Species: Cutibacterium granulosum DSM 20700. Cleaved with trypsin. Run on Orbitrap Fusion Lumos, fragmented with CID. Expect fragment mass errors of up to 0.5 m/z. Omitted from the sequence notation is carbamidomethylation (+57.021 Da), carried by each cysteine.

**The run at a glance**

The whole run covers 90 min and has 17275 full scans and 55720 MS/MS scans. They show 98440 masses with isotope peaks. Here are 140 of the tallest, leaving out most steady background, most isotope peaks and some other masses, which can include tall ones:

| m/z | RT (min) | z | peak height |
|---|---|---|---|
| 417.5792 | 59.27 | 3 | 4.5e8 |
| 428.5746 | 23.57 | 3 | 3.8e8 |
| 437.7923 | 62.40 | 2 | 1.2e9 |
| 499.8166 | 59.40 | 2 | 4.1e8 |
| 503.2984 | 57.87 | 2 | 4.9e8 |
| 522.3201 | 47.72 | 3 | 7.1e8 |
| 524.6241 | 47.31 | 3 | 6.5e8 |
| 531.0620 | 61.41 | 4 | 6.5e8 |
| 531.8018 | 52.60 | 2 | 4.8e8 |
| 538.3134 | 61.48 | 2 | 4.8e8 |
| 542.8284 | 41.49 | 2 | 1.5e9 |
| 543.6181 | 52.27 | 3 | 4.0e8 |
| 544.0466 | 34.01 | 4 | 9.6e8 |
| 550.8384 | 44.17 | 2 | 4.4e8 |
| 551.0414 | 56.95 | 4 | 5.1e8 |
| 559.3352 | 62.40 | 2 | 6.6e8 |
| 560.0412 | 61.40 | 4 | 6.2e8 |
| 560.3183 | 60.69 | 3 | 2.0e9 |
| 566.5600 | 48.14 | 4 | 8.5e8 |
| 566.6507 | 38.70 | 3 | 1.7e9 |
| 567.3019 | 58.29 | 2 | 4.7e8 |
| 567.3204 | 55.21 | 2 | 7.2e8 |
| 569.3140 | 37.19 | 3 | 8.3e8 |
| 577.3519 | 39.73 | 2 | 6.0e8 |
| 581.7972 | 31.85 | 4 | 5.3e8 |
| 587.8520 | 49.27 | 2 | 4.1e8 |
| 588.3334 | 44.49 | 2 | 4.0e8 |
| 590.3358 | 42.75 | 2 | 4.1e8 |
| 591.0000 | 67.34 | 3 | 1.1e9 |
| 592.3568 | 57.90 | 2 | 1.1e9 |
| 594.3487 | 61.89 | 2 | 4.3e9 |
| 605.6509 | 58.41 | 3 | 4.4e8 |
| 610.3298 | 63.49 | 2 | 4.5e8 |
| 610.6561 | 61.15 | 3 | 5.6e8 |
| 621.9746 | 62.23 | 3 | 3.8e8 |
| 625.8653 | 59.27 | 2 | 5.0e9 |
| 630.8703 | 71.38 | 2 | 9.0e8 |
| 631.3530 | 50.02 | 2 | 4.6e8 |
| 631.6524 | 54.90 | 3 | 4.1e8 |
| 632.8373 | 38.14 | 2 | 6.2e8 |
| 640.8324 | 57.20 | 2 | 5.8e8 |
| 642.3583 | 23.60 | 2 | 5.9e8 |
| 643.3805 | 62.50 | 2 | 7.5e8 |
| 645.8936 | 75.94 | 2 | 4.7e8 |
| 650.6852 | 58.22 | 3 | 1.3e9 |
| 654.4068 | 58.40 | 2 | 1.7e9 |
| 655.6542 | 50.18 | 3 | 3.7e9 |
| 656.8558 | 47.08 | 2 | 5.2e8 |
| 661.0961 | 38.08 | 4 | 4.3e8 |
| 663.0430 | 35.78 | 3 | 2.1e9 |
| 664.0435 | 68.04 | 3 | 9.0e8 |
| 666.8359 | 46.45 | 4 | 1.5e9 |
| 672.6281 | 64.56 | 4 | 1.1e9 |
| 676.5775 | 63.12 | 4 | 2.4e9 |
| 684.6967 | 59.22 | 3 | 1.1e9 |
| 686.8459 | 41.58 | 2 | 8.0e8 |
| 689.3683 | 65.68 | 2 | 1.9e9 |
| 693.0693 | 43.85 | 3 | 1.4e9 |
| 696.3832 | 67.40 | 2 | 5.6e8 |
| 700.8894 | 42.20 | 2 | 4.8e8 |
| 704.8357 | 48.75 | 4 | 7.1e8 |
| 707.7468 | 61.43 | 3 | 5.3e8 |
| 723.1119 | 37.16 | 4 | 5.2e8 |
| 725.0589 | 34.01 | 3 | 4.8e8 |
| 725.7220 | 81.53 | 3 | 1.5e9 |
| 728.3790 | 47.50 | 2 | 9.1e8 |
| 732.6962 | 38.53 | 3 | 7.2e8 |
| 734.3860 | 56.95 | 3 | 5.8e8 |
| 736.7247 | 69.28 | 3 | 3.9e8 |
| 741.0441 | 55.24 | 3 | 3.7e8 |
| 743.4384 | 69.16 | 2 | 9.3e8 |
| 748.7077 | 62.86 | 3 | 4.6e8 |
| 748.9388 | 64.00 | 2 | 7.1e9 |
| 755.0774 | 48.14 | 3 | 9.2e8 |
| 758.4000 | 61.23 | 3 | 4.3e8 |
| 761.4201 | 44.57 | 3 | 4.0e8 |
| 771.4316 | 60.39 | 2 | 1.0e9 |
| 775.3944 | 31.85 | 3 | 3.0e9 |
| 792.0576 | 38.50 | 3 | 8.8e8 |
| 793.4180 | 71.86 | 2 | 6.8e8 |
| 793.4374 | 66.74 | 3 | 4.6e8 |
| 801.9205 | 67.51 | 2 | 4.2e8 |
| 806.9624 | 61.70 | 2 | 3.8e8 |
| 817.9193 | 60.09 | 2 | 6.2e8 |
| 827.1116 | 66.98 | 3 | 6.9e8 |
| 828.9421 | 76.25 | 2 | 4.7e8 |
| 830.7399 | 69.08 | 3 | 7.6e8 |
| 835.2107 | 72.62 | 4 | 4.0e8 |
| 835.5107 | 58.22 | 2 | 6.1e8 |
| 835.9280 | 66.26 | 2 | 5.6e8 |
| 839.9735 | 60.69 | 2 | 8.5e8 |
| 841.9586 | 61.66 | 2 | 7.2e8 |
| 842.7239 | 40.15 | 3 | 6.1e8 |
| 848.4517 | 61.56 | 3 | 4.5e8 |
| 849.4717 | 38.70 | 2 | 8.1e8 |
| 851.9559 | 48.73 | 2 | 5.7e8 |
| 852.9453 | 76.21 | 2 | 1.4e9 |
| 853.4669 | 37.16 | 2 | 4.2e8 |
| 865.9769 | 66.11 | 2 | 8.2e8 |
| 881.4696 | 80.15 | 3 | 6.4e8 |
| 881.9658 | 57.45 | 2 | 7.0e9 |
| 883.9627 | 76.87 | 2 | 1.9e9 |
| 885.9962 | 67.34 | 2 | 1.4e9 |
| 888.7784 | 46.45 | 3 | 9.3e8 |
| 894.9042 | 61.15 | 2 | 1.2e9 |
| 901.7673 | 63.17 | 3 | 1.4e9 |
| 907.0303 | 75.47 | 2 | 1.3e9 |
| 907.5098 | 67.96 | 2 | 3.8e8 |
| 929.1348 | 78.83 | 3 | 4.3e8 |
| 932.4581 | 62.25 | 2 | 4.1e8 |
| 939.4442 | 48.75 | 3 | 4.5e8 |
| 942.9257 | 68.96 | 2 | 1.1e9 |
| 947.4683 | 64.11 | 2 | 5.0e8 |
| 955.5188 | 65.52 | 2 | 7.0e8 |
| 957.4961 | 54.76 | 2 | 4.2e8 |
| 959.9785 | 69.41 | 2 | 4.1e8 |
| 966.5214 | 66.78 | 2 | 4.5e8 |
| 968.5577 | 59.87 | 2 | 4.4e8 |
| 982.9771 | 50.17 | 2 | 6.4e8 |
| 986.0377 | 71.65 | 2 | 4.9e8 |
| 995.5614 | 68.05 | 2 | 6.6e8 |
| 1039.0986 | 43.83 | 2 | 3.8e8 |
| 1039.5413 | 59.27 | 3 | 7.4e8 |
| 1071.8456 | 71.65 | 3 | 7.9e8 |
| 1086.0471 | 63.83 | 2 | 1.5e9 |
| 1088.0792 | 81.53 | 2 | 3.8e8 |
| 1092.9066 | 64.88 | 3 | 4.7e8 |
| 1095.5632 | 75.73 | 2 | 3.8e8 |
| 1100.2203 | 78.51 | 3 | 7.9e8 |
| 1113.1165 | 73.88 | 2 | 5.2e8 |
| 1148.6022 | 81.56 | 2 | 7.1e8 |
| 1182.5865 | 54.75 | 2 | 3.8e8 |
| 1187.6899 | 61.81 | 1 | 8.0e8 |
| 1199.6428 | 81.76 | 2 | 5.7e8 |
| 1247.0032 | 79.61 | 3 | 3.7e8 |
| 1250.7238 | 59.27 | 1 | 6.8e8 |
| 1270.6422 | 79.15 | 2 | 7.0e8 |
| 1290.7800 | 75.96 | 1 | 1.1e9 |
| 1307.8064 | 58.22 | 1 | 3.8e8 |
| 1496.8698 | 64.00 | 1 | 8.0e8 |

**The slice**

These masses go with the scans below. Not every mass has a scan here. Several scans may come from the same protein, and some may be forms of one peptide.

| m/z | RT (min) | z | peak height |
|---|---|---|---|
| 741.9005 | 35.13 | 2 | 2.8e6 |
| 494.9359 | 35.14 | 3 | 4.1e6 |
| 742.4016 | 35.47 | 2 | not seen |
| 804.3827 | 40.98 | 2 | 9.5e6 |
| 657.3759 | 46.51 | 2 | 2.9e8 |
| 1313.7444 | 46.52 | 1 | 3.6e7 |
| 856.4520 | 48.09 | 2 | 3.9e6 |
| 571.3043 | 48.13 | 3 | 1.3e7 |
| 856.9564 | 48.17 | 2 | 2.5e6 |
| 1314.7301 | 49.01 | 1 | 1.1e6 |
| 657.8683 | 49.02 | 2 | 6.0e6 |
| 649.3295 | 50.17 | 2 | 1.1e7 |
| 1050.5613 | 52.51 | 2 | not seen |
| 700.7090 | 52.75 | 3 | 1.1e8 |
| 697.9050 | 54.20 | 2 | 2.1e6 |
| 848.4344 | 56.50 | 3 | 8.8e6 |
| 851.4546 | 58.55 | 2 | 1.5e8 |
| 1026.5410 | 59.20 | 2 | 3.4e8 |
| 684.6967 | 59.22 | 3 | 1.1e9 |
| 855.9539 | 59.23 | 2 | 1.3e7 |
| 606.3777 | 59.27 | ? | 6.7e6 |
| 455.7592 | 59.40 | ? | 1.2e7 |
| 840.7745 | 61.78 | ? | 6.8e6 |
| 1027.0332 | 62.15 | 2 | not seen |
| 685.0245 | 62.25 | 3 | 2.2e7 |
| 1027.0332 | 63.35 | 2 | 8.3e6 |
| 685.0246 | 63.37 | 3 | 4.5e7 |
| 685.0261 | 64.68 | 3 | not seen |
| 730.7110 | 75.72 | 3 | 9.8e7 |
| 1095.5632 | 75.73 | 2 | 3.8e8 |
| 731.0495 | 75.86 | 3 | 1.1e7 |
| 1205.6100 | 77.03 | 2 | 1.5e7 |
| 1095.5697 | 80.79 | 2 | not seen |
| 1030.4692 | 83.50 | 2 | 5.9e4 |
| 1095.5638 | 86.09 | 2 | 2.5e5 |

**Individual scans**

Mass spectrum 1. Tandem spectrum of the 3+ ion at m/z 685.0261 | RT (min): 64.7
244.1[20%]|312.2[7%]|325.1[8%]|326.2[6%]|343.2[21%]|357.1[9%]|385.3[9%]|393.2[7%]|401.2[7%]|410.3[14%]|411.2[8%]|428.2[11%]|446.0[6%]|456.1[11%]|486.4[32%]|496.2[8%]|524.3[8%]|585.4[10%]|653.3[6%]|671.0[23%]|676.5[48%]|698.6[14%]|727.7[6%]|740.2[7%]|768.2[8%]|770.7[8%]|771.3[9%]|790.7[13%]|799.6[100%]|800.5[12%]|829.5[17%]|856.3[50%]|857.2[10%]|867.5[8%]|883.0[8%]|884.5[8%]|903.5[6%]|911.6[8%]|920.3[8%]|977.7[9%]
Candidate: VN(deam)QIGSLSETIDAVELAHR
Confidence: 0.65
Close rivals: VNQ(deam)IGSLSETIDAVELAHR, 0.30
Too few site-determining ions to place the modification firmly.
Protein: Enolase (eno, U1F899)
Peak labels, taking the likeliest candidate: 312.2: y2, 671.0: y12++, 727.7: y13++, 771.3: y14++, 799.6: y15++, 856.3: y16++, 920.3: y17++, 977.7: y18++, 343.2: b3, 456.1: b4, 325.1: b3-H2O, 428.2: a4

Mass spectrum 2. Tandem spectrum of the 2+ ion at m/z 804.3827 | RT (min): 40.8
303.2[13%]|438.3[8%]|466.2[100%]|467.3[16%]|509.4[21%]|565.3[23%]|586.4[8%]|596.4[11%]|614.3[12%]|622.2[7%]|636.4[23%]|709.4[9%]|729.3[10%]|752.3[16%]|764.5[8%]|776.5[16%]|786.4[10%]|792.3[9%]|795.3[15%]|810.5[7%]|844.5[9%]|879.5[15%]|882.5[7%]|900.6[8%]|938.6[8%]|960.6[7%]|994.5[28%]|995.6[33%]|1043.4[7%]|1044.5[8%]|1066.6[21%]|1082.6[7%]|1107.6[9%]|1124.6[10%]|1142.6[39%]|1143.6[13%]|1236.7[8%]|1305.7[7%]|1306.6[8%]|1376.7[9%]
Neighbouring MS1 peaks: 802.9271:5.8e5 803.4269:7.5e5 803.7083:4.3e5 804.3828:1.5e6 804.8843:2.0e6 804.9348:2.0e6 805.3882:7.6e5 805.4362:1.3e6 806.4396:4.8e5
Candidate: IEEELDDQAVYAGR
Confidence: 0.99
Close rivals: none
Protein: Enolase (eno, U1F899)
Peak labels: 303.2: y3, 466.2: y4, 565.3: y5, 636.4: y6, 764.5: y7, 879.5: y8, 994.5: y9, 1107.6: y10, 1236.7: y11, 614.3: b5, 729.3: b6, 844.5: b7, 1043.4: b9, 1142.6: b10, 1305.7: b11, 1376.7: b12, 596.4: b5-H2O, 1124.6: b10-H2O, 586.4: a5, 795.3: precursor-H2O++, 467.3: y4 isotope, 1143.6: b10 isotope

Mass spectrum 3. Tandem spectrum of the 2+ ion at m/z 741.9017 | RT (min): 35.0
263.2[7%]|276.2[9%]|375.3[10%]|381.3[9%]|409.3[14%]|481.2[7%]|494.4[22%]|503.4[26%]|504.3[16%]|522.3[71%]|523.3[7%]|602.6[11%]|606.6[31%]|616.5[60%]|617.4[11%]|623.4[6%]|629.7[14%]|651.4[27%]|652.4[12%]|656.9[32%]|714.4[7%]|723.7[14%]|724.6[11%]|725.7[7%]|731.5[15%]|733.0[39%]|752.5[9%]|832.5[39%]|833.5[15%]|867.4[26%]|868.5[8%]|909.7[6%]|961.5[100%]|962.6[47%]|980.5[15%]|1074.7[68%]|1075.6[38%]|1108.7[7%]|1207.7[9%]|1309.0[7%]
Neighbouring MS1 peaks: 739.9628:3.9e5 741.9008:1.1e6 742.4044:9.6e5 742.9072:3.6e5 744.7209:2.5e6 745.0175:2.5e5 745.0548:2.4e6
Candidate: GITHLETDIQVTR
Confidence: 0.99
Close rivals: none
Protein: Glycerophosphodiester phosphodiesterase family protein (H641_01401, U1F2P3)
Peak labels: 276.2: y2, 375.3: y3, 503.4: y4, 616.5: y5, 731.5: y6, 832.5: y7, 961.5: y8, 481.2: y8++, 1074.7: y9, 606.6: y10++, 656.9: y11++, 409.3: b4, 522.3: b5, 651.4: b6, 752.5: b7, 867.4: b8, 980.5: b9, 1108.7: b10, 1207.7: b11, 714.4: y6-NH3, 381.3: a4, 494.4: a5, 623.4: a6, 733.0: precursor-H2O++, 523.3: b5 isotope, 617.4: y5 isotope, 652.4: b6 isotope, 833.5: y7 isotope, 868.5: b8 isotope, 962.6: y8 isotope, 1075.6: y9 isotope

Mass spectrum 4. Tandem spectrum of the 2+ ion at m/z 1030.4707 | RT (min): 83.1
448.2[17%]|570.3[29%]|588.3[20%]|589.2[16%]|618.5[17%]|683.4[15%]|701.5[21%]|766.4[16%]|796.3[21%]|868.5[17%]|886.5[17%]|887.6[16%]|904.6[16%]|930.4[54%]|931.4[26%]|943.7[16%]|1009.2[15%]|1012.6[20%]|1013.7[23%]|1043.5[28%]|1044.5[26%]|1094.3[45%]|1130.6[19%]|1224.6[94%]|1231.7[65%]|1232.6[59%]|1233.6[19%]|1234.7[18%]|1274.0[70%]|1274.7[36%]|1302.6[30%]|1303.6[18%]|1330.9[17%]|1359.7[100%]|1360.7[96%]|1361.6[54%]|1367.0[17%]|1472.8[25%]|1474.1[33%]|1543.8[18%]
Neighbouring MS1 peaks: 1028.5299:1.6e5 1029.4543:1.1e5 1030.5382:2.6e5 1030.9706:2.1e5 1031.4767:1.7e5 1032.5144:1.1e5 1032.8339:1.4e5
Candidate: IVDADWIDDPYGHDDSVK
Confidence: 0.40
Close rivals: none
Protein: Protein tyrosine phosphatase (H641_07742, U1GBR4), if the peptide is right
Peak labels: 448.2: y4, 1043.5: b9, 683.4: y6-NH3 or b6-NH3

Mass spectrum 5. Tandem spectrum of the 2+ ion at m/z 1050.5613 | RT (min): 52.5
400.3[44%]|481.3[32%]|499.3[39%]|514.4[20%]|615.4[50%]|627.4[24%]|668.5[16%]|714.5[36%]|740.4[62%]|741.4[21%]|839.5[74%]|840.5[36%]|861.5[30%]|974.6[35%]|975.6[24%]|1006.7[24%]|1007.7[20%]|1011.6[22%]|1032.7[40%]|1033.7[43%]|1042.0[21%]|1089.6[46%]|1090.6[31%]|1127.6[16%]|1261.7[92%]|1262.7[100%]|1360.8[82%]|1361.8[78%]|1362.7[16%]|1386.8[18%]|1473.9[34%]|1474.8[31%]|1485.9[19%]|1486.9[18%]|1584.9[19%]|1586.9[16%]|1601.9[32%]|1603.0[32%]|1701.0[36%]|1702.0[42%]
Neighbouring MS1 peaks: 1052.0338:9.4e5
Candidate: VGDKVQIVGDDLFVTNPQR
Confidence: 0.99
Close rivals: none
Protein: Enolase (eno, U1F899)
Peak labels: 514.4: y4, 615.4: y5, 714.5: y6, 861.5: y7, 974.6: y8, 1089.6: y9, 1261.7: y11, 1360.8: y12, 1473.9: y13, 1601.9: y14, 1701.0: y15, 499.3: b5, 627.4: b6, 740.4: b7, 839.5: b8, 1011.6: b10, 1386.8: b13, 1485.9: b14, 1586.9: b15, 1584.9: y14-NH3, 481.3: b5-H2O, 400.3: y3 or b4, 741.4: b7 isotope, 840.5: b8 isotope, 975.6: y8 isotope, 1090.6: y9 isotope, 1361.8: y12 isotope, 1474.8: y13 isotope, 1486.9: b14 isotope, 1603.0: y14 isotope, 1702.0: y15 isotope

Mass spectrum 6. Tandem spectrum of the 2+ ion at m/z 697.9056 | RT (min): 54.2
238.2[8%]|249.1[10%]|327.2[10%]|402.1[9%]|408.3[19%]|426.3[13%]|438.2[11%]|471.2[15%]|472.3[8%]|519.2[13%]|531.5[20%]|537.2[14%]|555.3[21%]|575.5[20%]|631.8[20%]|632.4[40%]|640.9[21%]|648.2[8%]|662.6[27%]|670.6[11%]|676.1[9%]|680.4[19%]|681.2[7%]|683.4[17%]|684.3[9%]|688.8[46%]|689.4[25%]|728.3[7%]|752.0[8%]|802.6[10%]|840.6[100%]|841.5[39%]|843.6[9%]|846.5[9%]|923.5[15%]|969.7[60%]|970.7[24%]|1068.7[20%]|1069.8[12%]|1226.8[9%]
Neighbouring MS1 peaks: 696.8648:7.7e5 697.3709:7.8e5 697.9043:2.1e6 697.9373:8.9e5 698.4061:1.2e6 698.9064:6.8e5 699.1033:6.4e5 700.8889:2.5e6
Candidate: APGTVEPLVATLAR
Confidence: 0.90
Close rivals: none
Protein: Glycerophosphodiester phosphodiesterase family protein (H641_01401, U1F2P3)
Peak labels: 531.5: y5, 840.6: y8, 969.7: y9, 1068.7: y10, 1226.8: y12, 662.6: y13++, 327.2: b4, 426.3: b5, 555.3: b6, 408.3: b5-H2O, 537.2: b6-H2O, 846.5: b9-H2O, 688.8: precursor-H2O++, 841.5: y8 isotope, 970.7: y9 isotope, 1069.8: y10 isotope

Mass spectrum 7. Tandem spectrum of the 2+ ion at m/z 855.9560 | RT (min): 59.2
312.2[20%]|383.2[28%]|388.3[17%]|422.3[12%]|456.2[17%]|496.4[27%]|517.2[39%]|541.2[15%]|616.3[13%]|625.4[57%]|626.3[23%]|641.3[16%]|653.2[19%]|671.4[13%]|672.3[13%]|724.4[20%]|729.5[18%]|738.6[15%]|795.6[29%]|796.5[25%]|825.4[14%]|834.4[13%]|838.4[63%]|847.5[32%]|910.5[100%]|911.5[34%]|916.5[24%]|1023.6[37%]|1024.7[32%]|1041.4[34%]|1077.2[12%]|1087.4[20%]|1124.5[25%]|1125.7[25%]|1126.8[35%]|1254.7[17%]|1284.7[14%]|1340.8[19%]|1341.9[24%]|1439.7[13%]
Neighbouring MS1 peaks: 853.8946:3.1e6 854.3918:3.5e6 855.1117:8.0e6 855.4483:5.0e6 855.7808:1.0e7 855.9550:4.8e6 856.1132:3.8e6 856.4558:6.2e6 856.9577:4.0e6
Candidate: IGSLSETIDAVELAHR
Confidence: 0.99
Close rivals: none
Protein: Enolase (eno, U1F899)
Peak labels: 312.2: y2, 383.2: y3, 496.4: y4, 625.4: y5, 724.4: y6, 795.6: y7, 910.5: y8, 1023.6: y9, 1124.5: y10, 1340.8: y12, 916.5: b9, 626.3: y5 isotope, 911.5: y8 isotope

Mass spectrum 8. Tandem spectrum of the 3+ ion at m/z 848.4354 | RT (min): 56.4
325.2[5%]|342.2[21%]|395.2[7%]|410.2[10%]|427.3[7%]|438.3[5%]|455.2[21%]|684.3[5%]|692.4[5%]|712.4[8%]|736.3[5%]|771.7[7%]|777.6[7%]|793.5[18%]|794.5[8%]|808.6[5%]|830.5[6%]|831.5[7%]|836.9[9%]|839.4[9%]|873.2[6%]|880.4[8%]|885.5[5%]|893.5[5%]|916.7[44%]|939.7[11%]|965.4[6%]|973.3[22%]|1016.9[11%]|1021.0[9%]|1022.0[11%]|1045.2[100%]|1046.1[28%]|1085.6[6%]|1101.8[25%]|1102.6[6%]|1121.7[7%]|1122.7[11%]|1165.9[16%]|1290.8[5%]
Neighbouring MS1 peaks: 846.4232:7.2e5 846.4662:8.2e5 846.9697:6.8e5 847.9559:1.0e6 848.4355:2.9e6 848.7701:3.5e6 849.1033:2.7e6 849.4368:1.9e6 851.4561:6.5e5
Candidate: VNQIGSLSETIDAVELAHRN(deam)GYR
Confidence: 0.40
Close rivals: none
Protein: Enolase (eno, U1F899), if the peptide is right
Peak labels: 395.2: y3, 808.6: y14++, 873.2: y15++, 916.7: y16++, 973.3: y17++, 1016.9: y18++, 1045.2: y19++, 1101.8: y20++, 1165.9: y21++, 777.6: y21+++, 342.2: b3, 455.2: b4, 712.4: b7, 939.7: b18++, 692.4: y12-H2O++, 325.2: b3-NH3, 427.3: a4

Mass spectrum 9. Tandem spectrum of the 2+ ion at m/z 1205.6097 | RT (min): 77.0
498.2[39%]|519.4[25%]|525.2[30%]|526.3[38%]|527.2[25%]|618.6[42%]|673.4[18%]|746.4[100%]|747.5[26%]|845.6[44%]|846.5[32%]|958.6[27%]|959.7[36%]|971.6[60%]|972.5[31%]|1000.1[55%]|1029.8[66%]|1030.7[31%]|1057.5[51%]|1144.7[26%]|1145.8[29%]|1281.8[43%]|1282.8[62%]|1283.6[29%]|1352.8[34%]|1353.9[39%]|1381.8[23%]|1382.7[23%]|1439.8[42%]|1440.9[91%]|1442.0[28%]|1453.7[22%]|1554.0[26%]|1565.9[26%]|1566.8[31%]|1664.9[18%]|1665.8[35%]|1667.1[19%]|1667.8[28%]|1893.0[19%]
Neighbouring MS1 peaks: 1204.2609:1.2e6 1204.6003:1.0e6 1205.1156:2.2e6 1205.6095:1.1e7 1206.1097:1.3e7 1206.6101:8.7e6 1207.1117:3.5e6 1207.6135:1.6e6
Candidate: unidentified

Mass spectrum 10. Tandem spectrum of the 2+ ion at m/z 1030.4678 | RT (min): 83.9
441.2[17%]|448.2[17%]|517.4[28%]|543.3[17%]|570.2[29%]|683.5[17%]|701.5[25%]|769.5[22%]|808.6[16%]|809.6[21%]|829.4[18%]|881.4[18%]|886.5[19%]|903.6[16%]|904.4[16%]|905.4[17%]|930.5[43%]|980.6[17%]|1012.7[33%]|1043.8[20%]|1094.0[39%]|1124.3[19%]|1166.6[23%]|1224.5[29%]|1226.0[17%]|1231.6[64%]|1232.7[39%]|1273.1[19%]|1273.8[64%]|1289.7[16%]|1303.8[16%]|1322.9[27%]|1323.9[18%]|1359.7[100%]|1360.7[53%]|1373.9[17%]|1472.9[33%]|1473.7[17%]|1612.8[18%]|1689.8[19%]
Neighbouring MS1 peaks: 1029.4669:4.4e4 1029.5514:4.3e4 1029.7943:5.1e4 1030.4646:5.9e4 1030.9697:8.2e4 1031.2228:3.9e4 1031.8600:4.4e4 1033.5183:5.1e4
Candidate: unassigned

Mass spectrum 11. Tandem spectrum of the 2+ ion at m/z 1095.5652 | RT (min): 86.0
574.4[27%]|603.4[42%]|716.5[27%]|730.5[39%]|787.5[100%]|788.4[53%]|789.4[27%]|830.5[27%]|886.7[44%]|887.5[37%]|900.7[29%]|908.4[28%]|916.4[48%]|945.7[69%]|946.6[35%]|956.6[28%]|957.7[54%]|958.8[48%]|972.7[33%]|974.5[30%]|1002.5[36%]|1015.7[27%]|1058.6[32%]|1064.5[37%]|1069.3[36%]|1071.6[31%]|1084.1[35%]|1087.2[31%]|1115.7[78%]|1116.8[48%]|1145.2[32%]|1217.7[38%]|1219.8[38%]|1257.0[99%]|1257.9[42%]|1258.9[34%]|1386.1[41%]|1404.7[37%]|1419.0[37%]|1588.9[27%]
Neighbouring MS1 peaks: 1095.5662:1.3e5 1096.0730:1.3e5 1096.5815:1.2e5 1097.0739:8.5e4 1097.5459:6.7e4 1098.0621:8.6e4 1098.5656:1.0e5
Candidate: SGETEDTTIADLAVALGTGQIK
Confidence: 0.90
Close rivals: none
Protein: Enolase (eno, U1F899)
Peak labels: 603.4: y6, 716.5: y7, 787.5: y8, 886.7: y9, 957.7: y10, 1257.0: y13, 908.4: y18++, 916.4: b9-H2O, 788.4: y8 isotope, 1257.9: y13 isotope

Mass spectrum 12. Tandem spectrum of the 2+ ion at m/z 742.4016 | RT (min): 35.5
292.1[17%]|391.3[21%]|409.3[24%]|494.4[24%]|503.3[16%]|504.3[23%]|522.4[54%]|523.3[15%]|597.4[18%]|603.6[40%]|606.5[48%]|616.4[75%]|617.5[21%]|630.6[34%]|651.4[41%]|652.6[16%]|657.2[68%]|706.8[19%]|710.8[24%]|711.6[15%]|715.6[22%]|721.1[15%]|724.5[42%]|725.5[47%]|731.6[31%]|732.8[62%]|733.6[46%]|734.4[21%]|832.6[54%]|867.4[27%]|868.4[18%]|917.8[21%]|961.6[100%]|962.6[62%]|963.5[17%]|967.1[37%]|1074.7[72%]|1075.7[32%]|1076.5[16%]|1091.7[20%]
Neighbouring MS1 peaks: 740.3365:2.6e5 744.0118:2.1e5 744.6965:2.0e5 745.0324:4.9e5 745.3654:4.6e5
Candidate: GITHLETDIQVTR at M+1
Confidence: 0.99
Close rivals: none
Protein: Glycerophosphodiester phosphodiesterase family protein (H641_01401, U1F2P3)
Peak labels: 503.3: y4, 616.4: y5, 731.6: y6, 832.6: y7, 961.6: y8, 1074.7: y9, 606.5: y10++, 657.2: y11++, 409.3: b4, 522.4: b5, 651.4: b6, 867.4: b8, 597.4: y10-H2O++, 391.3: b4-H2O, 504.3: b5-H2O, 1091.7: b10-NH3, 494.4: a5, 732.8: precursor-H2O++, 523.3: b5 isotope, 617.5: y5 isotope, 652.6: b6 isotope, 868.4: b8 isotope, 962.6: y8 isotope, 1075.7: y9 isotope

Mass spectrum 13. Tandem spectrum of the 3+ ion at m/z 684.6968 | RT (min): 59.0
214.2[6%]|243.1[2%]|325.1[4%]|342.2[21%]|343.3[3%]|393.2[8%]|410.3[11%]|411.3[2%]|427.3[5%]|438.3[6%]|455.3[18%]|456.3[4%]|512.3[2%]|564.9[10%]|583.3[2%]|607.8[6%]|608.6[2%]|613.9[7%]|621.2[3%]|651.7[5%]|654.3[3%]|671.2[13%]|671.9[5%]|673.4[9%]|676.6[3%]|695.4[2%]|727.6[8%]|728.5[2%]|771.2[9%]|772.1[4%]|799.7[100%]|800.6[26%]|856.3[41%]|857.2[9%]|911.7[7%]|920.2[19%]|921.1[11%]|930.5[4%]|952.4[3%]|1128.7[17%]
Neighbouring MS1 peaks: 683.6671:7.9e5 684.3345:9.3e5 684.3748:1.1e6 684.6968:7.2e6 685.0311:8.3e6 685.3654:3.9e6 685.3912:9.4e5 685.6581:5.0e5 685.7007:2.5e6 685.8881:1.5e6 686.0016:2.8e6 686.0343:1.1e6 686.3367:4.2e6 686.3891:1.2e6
Candidate: VNQIGSLSETIDAVELAHR
Confidence: 0.90
Close rivals: none
Protein: Enolase (eno, U1F899)
Peak labels: 671.2: y12++, 727.6: y13++, 771.2: y14++, 799.7: y15++, 856.3: y16++, 920.2: y17++, 613.9: y17+++, 214.2: b2, 342.2: b3, 455.3: b4, 325.1: b3-NH3, 438.3: b4-NH3, 695.4: b7-NH3, 930.5: b18-H2O++, 427.3: a4, 456.3: b4 isotope

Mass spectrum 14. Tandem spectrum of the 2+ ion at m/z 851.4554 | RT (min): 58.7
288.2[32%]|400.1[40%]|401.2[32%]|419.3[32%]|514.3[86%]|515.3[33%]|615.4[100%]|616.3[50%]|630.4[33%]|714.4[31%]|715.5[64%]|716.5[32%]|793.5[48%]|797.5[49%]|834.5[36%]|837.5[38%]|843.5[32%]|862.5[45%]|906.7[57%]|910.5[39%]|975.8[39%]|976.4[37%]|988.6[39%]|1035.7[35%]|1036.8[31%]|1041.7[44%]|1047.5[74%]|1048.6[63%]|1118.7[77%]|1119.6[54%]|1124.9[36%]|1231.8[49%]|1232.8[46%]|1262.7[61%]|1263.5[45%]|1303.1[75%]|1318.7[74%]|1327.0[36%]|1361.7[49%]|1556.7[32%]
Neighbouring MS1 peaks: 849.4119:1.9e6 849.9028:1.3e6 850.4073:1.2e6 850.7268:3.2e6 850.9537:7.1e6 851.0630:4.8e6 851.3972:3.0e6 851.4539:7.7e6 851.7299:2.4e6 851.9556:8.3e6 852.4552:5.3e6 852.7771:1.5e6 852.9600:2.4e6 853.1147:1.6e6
Candidate: VQIVGDDLFVTN(deam)PQR
Confidence: 0.60
Close rivals: none
Protein: Enolase (eno, U1F899), if the peptide is right
Peak labels: 400.1: y3, 715.5: y6, 862.5: y7, 975.8: y8, 1262.7: y11, 1361.7: y12, 716.5: y6 isotope, 1263.5: y11 isotope

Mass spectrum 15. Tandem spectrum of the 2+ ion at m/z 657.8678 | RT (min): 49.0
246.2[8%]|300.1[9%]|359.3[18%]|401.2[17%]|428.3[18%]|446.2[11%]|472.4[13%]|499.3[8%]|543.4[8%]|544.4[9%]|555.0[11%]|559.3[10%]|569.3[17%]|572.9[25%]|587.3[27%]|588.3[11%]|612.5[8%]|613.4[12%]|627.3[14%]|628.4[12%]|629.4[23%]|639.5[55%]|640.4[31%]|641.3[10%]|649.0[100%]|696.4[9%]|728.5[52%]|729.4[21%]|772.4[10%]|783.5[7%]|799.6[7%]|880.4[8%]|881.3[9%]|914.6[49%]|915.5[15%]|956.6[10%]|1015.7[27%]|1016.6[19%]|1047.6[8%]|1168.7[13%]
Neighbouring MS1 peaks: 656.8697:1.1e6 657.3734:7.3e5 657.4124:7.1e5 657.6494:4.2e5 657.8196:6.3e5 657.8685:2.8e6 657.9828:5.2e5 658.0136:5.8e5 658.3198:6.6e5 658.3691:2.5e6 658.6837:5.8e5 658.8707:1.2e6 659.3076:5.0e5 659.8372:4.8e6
Candidate: GIETN(deam)AANALLVK
Confidence: 0.98
Close rivals: none
Protein: Enolase (eno, U1F899)
Peak labels: 246.2: y2, 359.3: y3, 472.4: y4, 543.4: y5, 728.5: y7, 799.6: y8, 914.6: y9, 1015.7: y10, 572.9: y11++, 629.4: y12++, 300.1: b3, 401.2: b4, 587.3: b6, 772.4: b8, 956.6: b10, 1168.7: b12, 569.3: b6-H2O, 559.3: a6, 499.3: b5-NH3 or y10-H2O++, 649.0: precursor-H2O++, 588.3: b6 isotope, 729.4: y7 isotope, 915.5: y9 isotope, 1016.6: y10 isotope

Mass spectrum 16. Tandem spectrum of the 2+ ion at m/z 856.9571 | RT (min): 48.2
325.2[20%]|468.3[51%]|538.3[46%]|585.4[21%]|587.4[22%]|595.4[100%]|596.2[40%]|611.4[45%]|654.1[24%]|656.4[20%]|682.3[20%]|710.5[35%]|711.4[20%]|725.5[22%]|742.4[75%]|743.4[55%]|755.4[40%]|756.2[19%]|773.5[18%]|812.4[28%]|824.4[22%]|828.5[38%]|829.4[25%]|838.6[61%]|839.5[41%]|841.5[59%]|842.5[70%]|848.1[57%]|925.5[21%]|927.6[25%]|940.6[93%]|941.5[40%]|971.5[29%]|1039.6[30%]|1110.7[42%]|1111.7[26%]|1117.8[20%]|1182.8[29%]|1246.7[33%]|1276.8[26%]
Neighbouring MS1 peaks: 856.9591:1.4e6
Candidate: MIANTAAVVVFGPEHR at M+1
Confidence: 0.60
Close rivals: MIAN(deam)TAAVVVFGPEHR, 0.30
Deamidation and a 13C precursor both add about 1 Da.
Protein: Protein tyrosine phosphatase (H641_07742, U1GBR4)
Peak labels, taking the likeliest candidate: 538.3: y4, 595.4: y5, 742.4: y6, 841.5: y7, 940.6: y8, 1039.6: y9, 1110.7: y10, 1117.8: b11, 585.4: b6-NH3, 656.4: b7-NH3, 755.4: b8-NH3, 725.5: y14-H2O++ or y6-NH3, 596.2: y5 isotope, 941.5: y8 isotope, 1111.7: y10 isotope

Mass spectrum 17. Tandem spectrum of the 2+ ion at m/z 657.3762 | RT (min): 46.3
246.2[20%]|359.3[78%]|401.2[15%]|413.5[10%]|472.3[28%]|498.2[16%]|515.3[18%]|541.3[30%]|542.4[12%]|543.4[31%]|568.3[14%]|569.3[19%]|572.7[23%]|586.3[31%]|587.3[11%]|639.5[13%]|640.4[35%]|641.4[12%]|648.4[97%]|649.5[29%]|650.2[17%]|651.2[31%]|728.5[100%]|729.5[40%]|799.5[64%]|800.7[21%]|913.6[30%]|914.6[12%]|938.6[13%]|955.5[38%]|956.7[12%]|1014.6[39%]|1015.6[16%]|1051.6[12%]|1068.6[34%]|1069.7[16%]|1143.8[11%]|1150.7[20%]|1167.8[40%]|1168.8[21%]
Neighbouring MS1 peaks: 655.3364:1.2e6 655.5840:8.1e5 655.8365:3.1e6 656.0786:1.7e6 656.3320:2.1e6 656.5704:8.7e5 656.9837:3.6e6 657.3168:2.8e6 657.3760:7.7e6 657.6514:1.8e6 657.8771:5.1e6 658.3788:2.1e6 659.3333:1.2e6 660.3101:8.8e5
Relative to scan 15, the neutral mass is about 0.98 Da lighter. Recurring here: that scan's b4, y2, y3, y4, y5, y7 and y8.
Candidate: GIETNAANALLVK
Confidence: 0.99
Close rivals: none
Protein: Enolase (eno, U1F899)
Peak labels: 246.2: y2, 359.3: y3, 472.3: y4, 543.4: y5, 728.5: y7, 799.5: y8, 913.6: y9, 1014.6: y10, 1143.8: y11, 401.2: b4, 515.3: b5, 586.3: b6, 955.5: b10, 1068.6: b11, 1167.8: b12, 498.2: b5-NH3, 568.3: b6-H2O, 569.3: b6-NH3, 1051.6: b11-NH3, 1150.7: b12-NH3, 648.4: precursor-H2O++, 587.3: b6 isotope, 729.5: y7 isotope, 800.7: y8 isotope, 914.6: y9 isotope, 956.7: b10 isotope, 1015.6: y10 isotope, 1069.7: b11 isotope, 1168.8: b12 isotope

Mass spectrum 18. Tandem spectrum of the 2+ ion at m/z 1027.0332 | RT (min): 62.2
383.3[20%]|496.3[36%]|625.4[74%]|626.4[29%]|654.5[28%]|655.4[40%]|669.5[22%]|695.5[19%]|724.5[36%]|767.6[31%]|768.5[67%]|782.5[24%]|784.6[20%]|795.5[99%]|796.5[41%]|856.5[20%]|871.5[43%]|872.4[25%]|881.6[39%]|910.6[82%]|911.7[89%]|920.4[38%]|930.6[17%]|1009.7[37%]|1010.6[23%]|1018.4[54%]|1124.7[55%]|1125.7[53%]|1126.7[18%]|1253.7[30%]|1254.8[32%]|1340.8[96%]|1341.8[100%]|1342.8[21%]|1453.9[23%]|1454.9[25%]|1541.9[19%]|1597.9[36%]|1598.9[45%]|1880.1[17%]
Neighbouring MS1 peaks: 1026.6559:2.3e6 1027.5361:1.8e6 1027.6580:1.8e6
Candidate: VN(deam)QIGSLSETIDAVELAHR
Confidence: 0.15
Close rivals: VNQ(deam)IGSLSETIDAVELAHR, 0.10
Too few site-determining ions to place the modification firmly.
Protein: Enolase (eno, U1F899), if the peptide is right
Peak labels, taking the likeliest candidate: 383.3: y3, 496.3: y4, 625.4: y5, 724.5: y6, 795.5: y7, 910.6: y8, 1124.7: y10, 1253.7: y11, 1340.8: y12, 1453.9: y13, 1597.9: y15, 920.4: y17++, 695.5: b7-H2O, 782.5: b8-H2O, 1018.4: precursor-H2O++, 626.4: y5 isotope, 796.5: y7 isotope, 1341.8: y12 isotope, 1454.9: y13 isotope

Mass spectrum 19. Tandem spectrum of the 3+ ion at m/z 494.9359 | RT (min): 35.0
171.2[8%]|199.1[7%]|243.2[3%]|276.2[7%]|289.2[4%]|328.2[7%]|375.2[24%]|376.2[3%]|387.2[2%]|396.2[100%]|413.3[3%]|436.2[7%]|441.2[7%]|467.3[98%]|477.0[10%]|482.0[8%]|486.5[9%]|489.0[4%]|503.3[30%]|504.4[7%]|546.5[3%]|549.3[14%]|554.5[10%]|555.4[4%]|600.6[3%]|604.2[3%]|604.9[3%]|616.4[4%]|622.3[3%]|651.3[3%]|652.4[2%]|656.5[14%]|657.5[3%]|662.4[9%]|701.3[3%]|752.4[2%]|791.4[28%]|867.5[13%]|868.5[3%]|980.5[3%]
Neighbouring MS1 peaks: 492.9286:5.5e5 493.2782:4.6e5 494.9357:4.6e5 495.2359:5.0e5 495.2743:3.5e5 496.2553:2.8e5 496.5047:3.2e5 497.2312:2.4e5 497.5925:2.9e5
Same neutral mass as scan 3, at another charge and at about the same time. Shared peaks include that scan's b6, b7, b8, b9, y2, y3, y4 and y5.
Candidate: GITHLETDIQVTR
Confidence: 0.99
Close rivals: none
Protein: Glycerophosphodiester phosphodiesterase family protein (H641_01401, U1F2P3)
Peak labels: 276.2: y2, 375.2: y3, 503.3: y4, 616.4: y5, 171.2: b2, 651.3: b6, 752.4: b7, 867.5: b8, 980.5: b9, 554.5: b10++, 489.0: precursor-H2O+++, 376.2: y3 isotope, 868.5: b8 isotope

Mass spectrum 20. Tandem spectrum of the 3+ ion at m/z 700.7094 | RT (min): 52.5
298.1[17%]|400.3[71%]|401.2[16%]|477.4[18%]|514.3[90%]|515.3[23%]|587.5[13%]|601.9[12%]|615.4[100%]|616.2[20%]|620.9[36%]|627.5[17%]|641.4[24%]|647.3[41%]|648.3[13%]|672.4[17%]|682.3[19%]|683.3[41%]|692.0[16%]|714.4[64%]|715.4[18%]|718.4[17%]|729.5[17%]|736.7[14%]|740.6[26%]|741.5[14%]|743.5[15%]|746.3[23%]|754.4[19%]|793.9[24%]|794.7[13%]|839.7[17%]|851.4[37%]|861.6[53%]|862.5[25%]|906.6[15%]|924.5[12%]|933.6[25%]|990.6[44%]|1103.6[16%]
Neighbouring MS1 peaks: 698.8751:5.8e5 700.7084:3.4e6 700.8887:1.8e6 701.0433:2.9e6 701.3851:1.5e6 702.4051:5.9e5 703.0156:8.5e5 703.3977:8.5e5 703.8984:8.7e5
Same neutral mass as scan 5, in a different charge state and at about the same time. Recurring here: scan 5's b6, b7, b8, y4, y5, y6 and y7.
Candidate: VGDKVQIVGDDLFVTNPQR
Confidence: 0.99
Close rivals: none
Protein: Enolase (eno, U1F899)
Peak labels: 514.3: y4, 615.4: y5, 714.4: y6, 861.6: y7, 627.5: b6, 740.6: b7, 839.7: b8, 743.5: b14++, 793.9: b15++, 400.3: y3 or b4, 851.4: y15++ or b16++, 515.3: y4 isotope, 616.2: y5 isotope, 715.4: y6 isotope, 741.5: b7 isotope, 862.5: y7 isotope

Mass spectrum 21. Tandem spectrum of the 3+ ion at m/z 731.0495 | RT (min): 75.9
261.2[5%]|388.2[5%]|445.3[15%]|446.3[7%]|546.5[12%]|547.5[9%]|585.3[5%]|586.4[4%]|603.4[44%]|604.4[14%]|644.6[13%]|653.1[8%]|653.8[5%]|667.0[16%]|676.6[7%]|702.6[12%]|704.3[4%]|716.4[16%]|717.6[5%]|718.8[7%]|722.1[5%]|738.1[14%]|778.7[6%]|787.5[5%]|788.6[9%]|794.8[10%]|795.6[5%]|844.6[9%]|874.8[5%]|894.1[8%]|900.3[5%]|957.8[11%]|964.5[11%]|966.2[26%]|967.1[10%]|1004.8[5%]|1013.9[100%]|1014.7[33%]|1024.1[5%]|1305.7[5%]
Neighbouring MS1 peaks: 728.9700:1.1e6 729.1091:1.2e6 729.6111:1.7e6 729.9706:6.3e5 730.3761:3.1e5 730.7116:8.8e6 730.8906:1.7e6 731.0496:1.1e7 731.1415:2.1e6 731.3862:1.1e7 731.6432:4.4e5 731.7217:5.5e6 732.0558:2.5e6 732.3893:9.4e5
Candidate: SGETEDTTIADLAVALGTGQIK at M+1
Confidence: 0.90
Close rivals: none
Protein: Enolase (eno, U1F899)
Peak labels: 388.2: y3, 445.3: y4, 546.5: y5, 603.4: y6, 716.4: y7, 787.5: y8, 957.8: y10, 653.1: b13++, 702.6: b14++, 738.1: b15++, 794.8: b16++, 966.2: b20++, 585.3: y6-H2O, 676.6: y14-H2O++, 1013.9: b21-H2O++, 604.4: y6 isotope, 717.6: y7 isotope

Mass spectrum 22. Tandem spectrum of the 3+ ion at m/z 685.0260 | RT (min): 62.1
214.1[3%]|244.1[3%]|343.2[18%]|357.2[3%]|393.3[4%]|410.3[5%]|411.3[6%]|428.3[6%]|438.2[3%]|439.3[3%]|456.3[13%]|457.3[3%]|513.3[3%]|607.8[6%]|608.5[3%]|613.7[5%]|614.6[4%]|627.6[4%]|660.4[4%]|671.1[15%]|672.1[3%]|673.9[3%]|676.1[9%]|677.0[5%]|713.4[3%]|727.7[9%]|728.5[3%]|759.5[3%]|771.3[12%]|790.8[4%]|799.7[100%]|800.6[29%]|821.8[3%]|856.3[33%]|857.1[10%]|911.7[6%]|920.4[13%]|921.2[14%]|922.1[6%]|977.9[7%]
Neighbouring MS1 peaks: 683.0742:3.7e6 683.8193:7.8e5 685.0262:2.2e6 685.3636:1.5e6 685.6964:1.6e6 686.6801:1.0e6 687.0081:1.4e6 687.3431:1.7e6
Against scan 13, this peptide measures about 0.99 Da heavier. Shared peaks include scan 13's b2, y12++, y13++, y14++, y15++, y16++ and y17++.
Candidate: VNQ(deam)IGSLSETIDAVELAHR
Confidence: 0.75
Close rivals: VN(deam)QIGSLSETIDAVELAHR, 0.15
Too few site-determining ions to place the modification firmly.
Protein: Enolase (eno, U1F899)
Peak labels, taking the likeliest candidate: 627.6: y11++, 671.1: y12++, 727.7: y13++, 771.3: y14++, 799.7: y15++, 856.3: y16++, 920.4: y17++, 214.1: b2, 343.2: b3, 456.3: b4, 513.3: b5, 713.4: b7, 438.2: b4-H2O, 439.3: b4-NH3, 457.3: b4 isotope

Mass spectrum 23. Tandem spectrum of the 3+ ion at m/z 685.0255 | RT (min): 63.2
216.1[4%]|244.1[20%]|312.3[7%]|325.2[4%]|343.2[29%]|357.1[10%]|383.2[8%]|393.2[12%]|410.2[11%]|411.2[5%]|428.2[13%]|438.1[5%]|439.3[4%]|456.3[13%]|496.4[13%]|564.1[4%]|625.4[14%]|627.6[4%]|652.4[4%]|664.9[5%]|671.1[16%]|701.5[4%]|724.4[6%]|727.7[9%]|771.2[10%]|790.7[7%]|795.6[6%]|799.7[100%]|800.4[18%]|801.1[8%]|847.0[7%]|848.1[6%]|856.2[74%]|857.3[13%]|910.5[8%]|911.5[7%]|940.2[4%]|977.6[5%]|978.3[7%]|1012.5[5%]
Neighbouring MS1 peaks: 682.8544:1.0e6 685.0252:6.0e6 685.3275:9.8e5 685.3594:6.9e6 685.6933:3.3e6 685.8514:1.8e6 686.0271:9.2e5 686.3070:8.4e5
Relative to scan 13, the neutral mass is about 0.99 Da heavier. The peaks in common include scan 13's y12++, y13++, y14++, y15++ and y16++.
Candidate: VN(deam)QIGSLSETIDAVELAHR
Confidence: 0.80
Close rivals: VNQ(deam)IGSLSETIDAVELAHR, 0.15
Too few site-determining ions to place the modification firmly.
Protein: Enolase (eno, U1F899)
Peak labels, taking the likeliest candidate: 312.3: y2, 383.2: y3, 496.4: y4, 625.4: y5, 724.4: y6, 795.6: y7, 910.5: y8, 627.6: y11++, 671.1: y12++, 727.7: y13++, 771.2: y14++, 799.7: y15++, 856.2: y16++, 977.6: y18++, 343.2: b3, 456.3: b4, 940.2: b18++, 847.0: y16-H2O++, 325.2: b3-H2O, 1012.5: b10-H2O, 428.2: a4

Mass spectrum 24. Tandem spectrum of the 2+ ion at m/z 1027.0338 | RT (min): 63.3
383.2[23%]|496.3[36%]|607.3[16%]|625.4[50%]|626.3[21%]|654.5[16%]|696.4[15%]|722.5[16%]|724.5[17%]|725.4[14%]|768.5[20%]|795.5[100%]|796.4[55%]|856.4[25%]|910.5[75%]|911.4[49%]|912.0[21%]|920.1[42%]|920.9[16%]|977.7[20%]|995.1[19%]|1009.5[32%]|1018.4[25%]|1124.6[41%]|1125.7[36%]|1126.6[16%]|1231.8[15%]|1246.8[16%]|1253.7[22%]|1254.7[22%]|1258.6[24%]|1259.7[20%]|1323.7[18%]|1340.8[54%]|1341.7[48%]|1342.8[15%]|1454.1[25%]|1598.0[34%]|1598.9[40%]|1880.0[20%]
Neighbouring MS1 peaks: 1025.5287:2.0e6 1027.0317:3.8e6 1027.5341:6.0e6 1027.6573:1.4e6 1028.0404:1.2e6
Compared with scan 7, the neutral mass is about 342.16 Da heavier. The peaks in common include that scan's y3, y4, y5, y6, y7, y8, y10 and y12. Shifted by that mass: scan 7's b9 to 1258.6 (b12 here).
Candidate: VN(deam)QIGSLSETIDAVELAHR
Confidence: 0.70
Close rivals: VNQ(deam)IGSLSETIDAVELAHR, 0.15
Too few site-determining ions to place the modification firmly.
Protein: Enolase (eno, U1F899)
Peak labels, taking the likeliest candidate: 383.2: y3, 496.3: y4, 625.4: y5, 724.5: y6, 795.5: y7, 910.5: y8, 1124.6: y10, 1253.7: y11, 1340.8: y12, 1598.0: y15, 856.4: y16++, 920.1: y17++, 977.7: y18++, 1258.6: b12, 607.3: y5-H2O, 1323.7: y12-NH3, 696.4: b7-NH3, 626.3: y5 isotope, 796.4: y7 isotope, 911.4: y8 isotope, 1125.7: y10 isotope, 1259.7: b12 isotope, 1341.7: y12 isotope, 1598.9: y15 isotope

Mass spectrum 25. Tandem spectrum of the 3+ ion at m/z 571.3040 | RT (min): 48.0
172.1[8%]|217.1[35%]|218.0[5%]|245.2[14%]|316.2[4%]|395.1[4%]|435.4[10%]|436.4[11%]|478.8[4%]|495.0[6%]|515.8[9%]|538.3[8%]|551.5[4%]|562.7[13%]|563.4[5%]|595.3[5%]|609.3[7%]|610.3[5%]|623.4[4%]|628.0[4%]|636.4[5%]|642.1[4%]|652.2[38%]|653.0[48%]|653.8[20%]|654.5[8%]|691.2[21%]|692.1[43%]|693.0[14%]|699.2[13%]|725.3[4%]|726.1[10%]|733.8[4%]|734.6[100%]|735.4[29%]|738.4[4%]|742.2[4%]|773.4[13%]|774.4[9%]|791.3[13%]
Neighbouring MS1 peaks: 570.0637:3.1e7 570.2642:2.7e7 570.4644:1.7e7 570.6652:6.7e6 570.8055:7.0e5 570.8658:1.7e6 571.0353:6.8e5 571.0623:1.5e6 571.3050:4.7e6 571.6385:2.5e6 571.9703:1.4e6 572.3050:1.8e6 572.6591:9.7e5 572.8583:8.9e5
Candidate: MIANTAAVVVFGPEHR
Confidence: 0.90
Close rivals: none
Protein: Protein tyrosine phosphatase (H641_07742, U1GBR4)
Peak labels: 538.3: y4, 595.3: y5, 642.1: y12++, 699.2: y13++, 734.6: y14++, 791.3: y15++, 245.2: b2, 316.2: b3, 436.4: b9++, 636.4: b13++, 692.1: b14-H2O++, 217.1: a2

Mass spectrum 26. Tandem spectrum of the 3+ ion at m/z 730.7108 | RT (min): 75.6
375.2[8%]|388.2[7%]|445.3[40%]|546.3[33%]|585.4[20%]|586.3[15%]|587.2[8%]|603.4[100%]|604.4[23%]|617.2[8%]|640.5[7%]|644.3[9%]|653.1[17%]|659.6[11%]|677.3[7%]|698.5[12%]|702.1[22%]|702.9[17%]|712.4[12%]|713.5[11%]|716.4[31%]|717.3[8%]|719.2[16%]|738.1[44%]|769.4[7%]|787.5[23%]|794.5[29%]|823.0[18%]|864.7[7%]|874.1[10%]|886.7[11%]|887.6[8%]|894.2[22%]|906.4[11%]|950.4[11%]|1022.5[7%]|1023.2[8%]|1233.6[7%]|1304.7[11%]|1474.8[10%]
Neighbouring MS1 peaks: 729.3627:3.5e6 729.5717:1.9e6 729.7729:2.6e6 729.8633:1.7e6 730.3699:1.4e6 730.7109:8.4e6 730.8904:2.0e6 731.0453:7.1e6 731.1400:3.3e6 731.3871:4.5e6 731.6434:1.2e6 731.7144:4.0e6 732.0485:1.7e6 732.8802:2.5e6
The same neutral mass as scan 11, at another charge, but 10 min earlier. Shared peaks include scan 11's y6, y7, y8 and y9.
Candidate: SGETEDTTIADLAVALGTGQIK
Confidence: 0.90
Close rivals: none
Protein: Enolase (eno, U1F899)
Peak labels: 388.2: y3, 445.3: y4, 546.3: y5, 603.4: y6, 716.4: y7, 787.5: y8, 886.7: y9, 375.2: b4, 1233.6: b12, 617.2: b12++, 1304.7: b13, 653.1: b13++, 1474.8: b15, 738.1: b15++, 794.5: b16++, 823.0: b17++, 1022.5: b21++, 585.4: y6-H2O, 698.5: y7-H2O, 769.4: y8-H2O, 864.7: b18-H2O++, 906.4: a9, 604.4: y6 isotope, 717.3: y7 isotope, 887.6: y9 isotope

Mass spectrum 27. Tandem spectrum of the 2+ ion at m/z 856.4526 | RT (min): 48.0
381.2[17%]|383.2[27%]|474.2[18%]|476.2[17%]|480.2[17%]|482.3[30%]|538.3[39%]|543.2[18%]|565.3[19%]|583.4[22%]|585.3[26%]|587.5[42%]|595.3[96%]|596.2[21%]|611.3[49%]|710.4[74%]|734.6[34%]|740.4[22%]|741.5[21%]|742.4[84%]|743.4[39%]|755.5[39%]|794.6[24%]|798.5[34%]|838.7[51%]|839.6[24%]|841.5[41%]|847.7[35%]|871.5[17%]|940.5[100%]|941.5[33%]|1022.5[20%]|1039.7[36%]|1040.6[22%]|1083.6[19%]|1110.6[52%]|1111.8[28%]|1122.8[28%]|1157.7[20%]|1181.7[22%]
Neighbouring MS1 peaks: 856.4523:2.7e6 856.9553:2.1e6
The same neutral mass as scan 25, in a different charge state and at about the same time. Recurring here: scan 25's y4, y5 and y14++.
Candidate: MIANTAAVVVFGPEHR
Confidence: 0.99
Close rivals: none
Protein: Protein tyrosine phosphatase (H641_07742, U1GBR4)
Peak labels: 538.3: y4, 595.3: y5, 742.4: y6, 841.5: y7, 940.5: y8, 1039.7: y9, 1110.6: y10, 1181.7: y11, 734.6: y14++, 871.5: b9, 1022.5: y9-NH3, 585.3: b6-NH3, 1157.7: b12-NH3, 847.7: precursor-H2O++, 596.2: y5 isotope, 743.4: y6 isotope, 941.5: y8 isotope, 1040.6: y9 isotope, 1111.8: y10 isotope

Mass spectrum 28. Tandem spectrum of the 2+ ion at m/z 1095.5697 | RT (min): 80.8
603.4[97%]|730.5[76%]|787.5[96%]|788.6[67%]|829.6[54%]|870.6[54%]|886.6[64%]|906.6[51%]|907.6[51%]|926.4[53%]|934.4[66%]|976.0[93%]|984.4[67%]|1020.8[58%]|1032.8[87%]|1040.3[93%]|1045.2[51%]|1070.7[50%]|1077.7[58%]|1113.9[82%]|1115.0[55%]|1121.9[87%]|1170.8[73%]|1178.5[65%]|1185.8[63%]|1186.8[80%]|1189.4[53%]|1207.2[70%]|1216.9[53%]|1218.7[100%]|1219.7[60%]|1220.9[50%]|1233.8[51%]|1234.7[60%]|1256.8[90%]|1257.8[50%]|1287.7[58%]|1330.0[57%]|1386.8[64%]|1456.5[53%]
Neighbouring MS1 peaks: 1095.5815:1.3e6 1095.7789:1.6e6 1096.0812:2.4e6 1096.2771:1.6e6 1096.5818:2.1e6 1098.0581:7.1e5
Same precursor as scan 11, but 5 min earlier. Recurring here: scan 11's y6, y8, y9 and y13.
Candidate: SGETEDTTIADLAVALGTGQIK
Confidence: 0.90
Close rivals: none
Protein: Enolase (eno, U1F899)
Peak labels: 603.4: y6, 787.5: y8, 886.6: y9, 1070.7: y11, 1185.8: y12, 1256.8: y13, 934.4: b9, 1257.8: y13 isotope

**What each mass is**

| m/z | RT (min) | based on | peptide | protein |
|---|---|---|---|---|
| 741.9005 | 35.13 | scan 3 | GITHLETDIQVTR | Glycerophosphodiester phosphodiesterase family protein (U1F2P3) |
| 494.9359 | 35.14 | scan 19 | GITHLETDIQVTR | Glycerophosphodiester phosphodiesterase family protein (U1F2P3) |
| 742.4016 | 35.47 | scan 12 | GITHLETDIQVTR at M+1 | Glycerophosphodiester phosphodiesterase family protein (U1F2P3) |
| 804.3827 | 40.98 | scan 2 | IEEELDDQAVYAGR | eno |
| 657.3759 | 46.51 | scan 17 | GIETNAANALLVK | eno |
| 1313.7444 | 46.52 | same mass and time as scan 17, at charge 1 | GIETNAANALLVK | eno |
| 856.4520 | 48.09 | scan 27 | MIANTAAVVVFGPEHR | Protein tyrosine phosphatase (U1GBR4) |
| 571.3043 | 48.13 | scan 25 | MIANTAAVVVFGPEHR | Protein tyrosine phosphatase (U1GBR4) |
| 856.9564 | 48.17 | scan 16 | MIANTAAVVVFGPEHR at M+1 (uncertain) | Protein tyrosine phosphatase (U1GBR4) |
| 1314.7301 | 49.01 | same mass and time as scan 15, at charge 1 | GIETN(deam)AANALLVK | eno |
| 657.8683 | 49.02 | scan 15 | GIETN(deam)AANALLVK | eno |
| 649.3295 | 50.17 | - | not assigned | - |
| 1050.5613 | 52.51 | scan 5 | VGDKVQIVGDDLFVTNPQR | eno |
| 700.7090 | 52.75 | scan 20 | VGDKVQIVGDDLFVTNPQR | eno |
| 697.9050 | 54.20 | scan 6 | APGTVEPLVATLAR | Glycerophosphodiester phosphodiesterase family protein (U1F2P3) |
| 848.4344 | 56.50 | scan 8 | VNQIGSLSETIDAVELAHRN(deam)GYR (only a guess) | eno, if the peptide is right |
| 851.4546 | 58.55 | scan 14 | VQIVGDDLFVTN(deam)PQR (uncertain) | eno, if the peptide is right |
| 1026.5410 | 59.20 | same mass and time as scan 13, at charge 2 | VNQIGSLSETIDAVELAHR | eno |
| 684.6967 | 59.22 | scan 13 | VNQIGSLSETIDAVELAHR | eno |
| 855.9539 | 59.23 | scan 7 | IGSLSETIDAVELAHR | eno |
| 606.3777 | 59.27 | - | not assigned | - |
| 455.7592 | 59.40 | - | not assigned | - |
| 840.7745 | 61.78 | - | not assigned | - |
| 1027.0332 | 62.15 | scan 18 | VN(deam)QIGSLSETIDAVELAHR (only a guess) | eno, if the peptide is right |
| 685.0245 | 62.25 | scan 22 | VNQ(deam)IGSLSETIDAVELAHR (site uncertain) | eno |
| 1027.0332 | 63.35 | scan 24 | VN(deam)QIGSLSETIDAVELAHR (site uncertain) | eno |
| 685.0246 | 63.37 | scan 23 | VN(deam)QIGSLSETIDAVELAHR (site uncertain) | eno |
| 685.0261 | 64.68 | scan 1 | VN(deam)QIGSLSETIDAVELAHR (site uncertain) | eno |
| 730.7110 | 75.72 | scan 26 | SGETEDTTIADLAVALGTGQIK | eno |
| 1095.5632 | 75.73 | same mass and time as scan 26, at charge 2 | SGETEDTTIADLAVALGTGQIK | eno |
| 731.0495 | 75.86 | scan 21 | SGETEDTTIADLAVALGTGQIK at M+1 | eno |
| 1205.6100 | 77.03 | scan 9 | not assigned | - |
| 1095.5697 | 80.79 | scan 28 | SGETEDTTIADLAVALGTGQIK | eno |
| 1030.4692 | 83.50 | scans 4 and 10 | IVDADWIDDPYGHDDSVK (only a guess) | Protein tyrosine phosphatase (U1GBR4), if the peptide is right |
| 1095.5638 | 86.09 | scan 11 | SGETEDTTIADLAVALGTGQIK | eno |

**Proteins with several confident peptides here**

- Scans 1, 2, 5, 7, 11, 13, 15, 17, 20, 21, 22, 23, 24, 26 and 28: 6 peptides of Enolase (eno, U1F899). These scans cover residues 301-319, 323-354, 365-386 and 405-418 of its 426 residues. Scans 8, 14 and 18 may belong here too.
- Scans 3, 6, 12 and 19: 2 peptides of Glycerophosphodiester phosphodiesterase family protein (H641_01401, U1F2P3). These scans cover residues 44-56 and 118-131 of its 258 residues.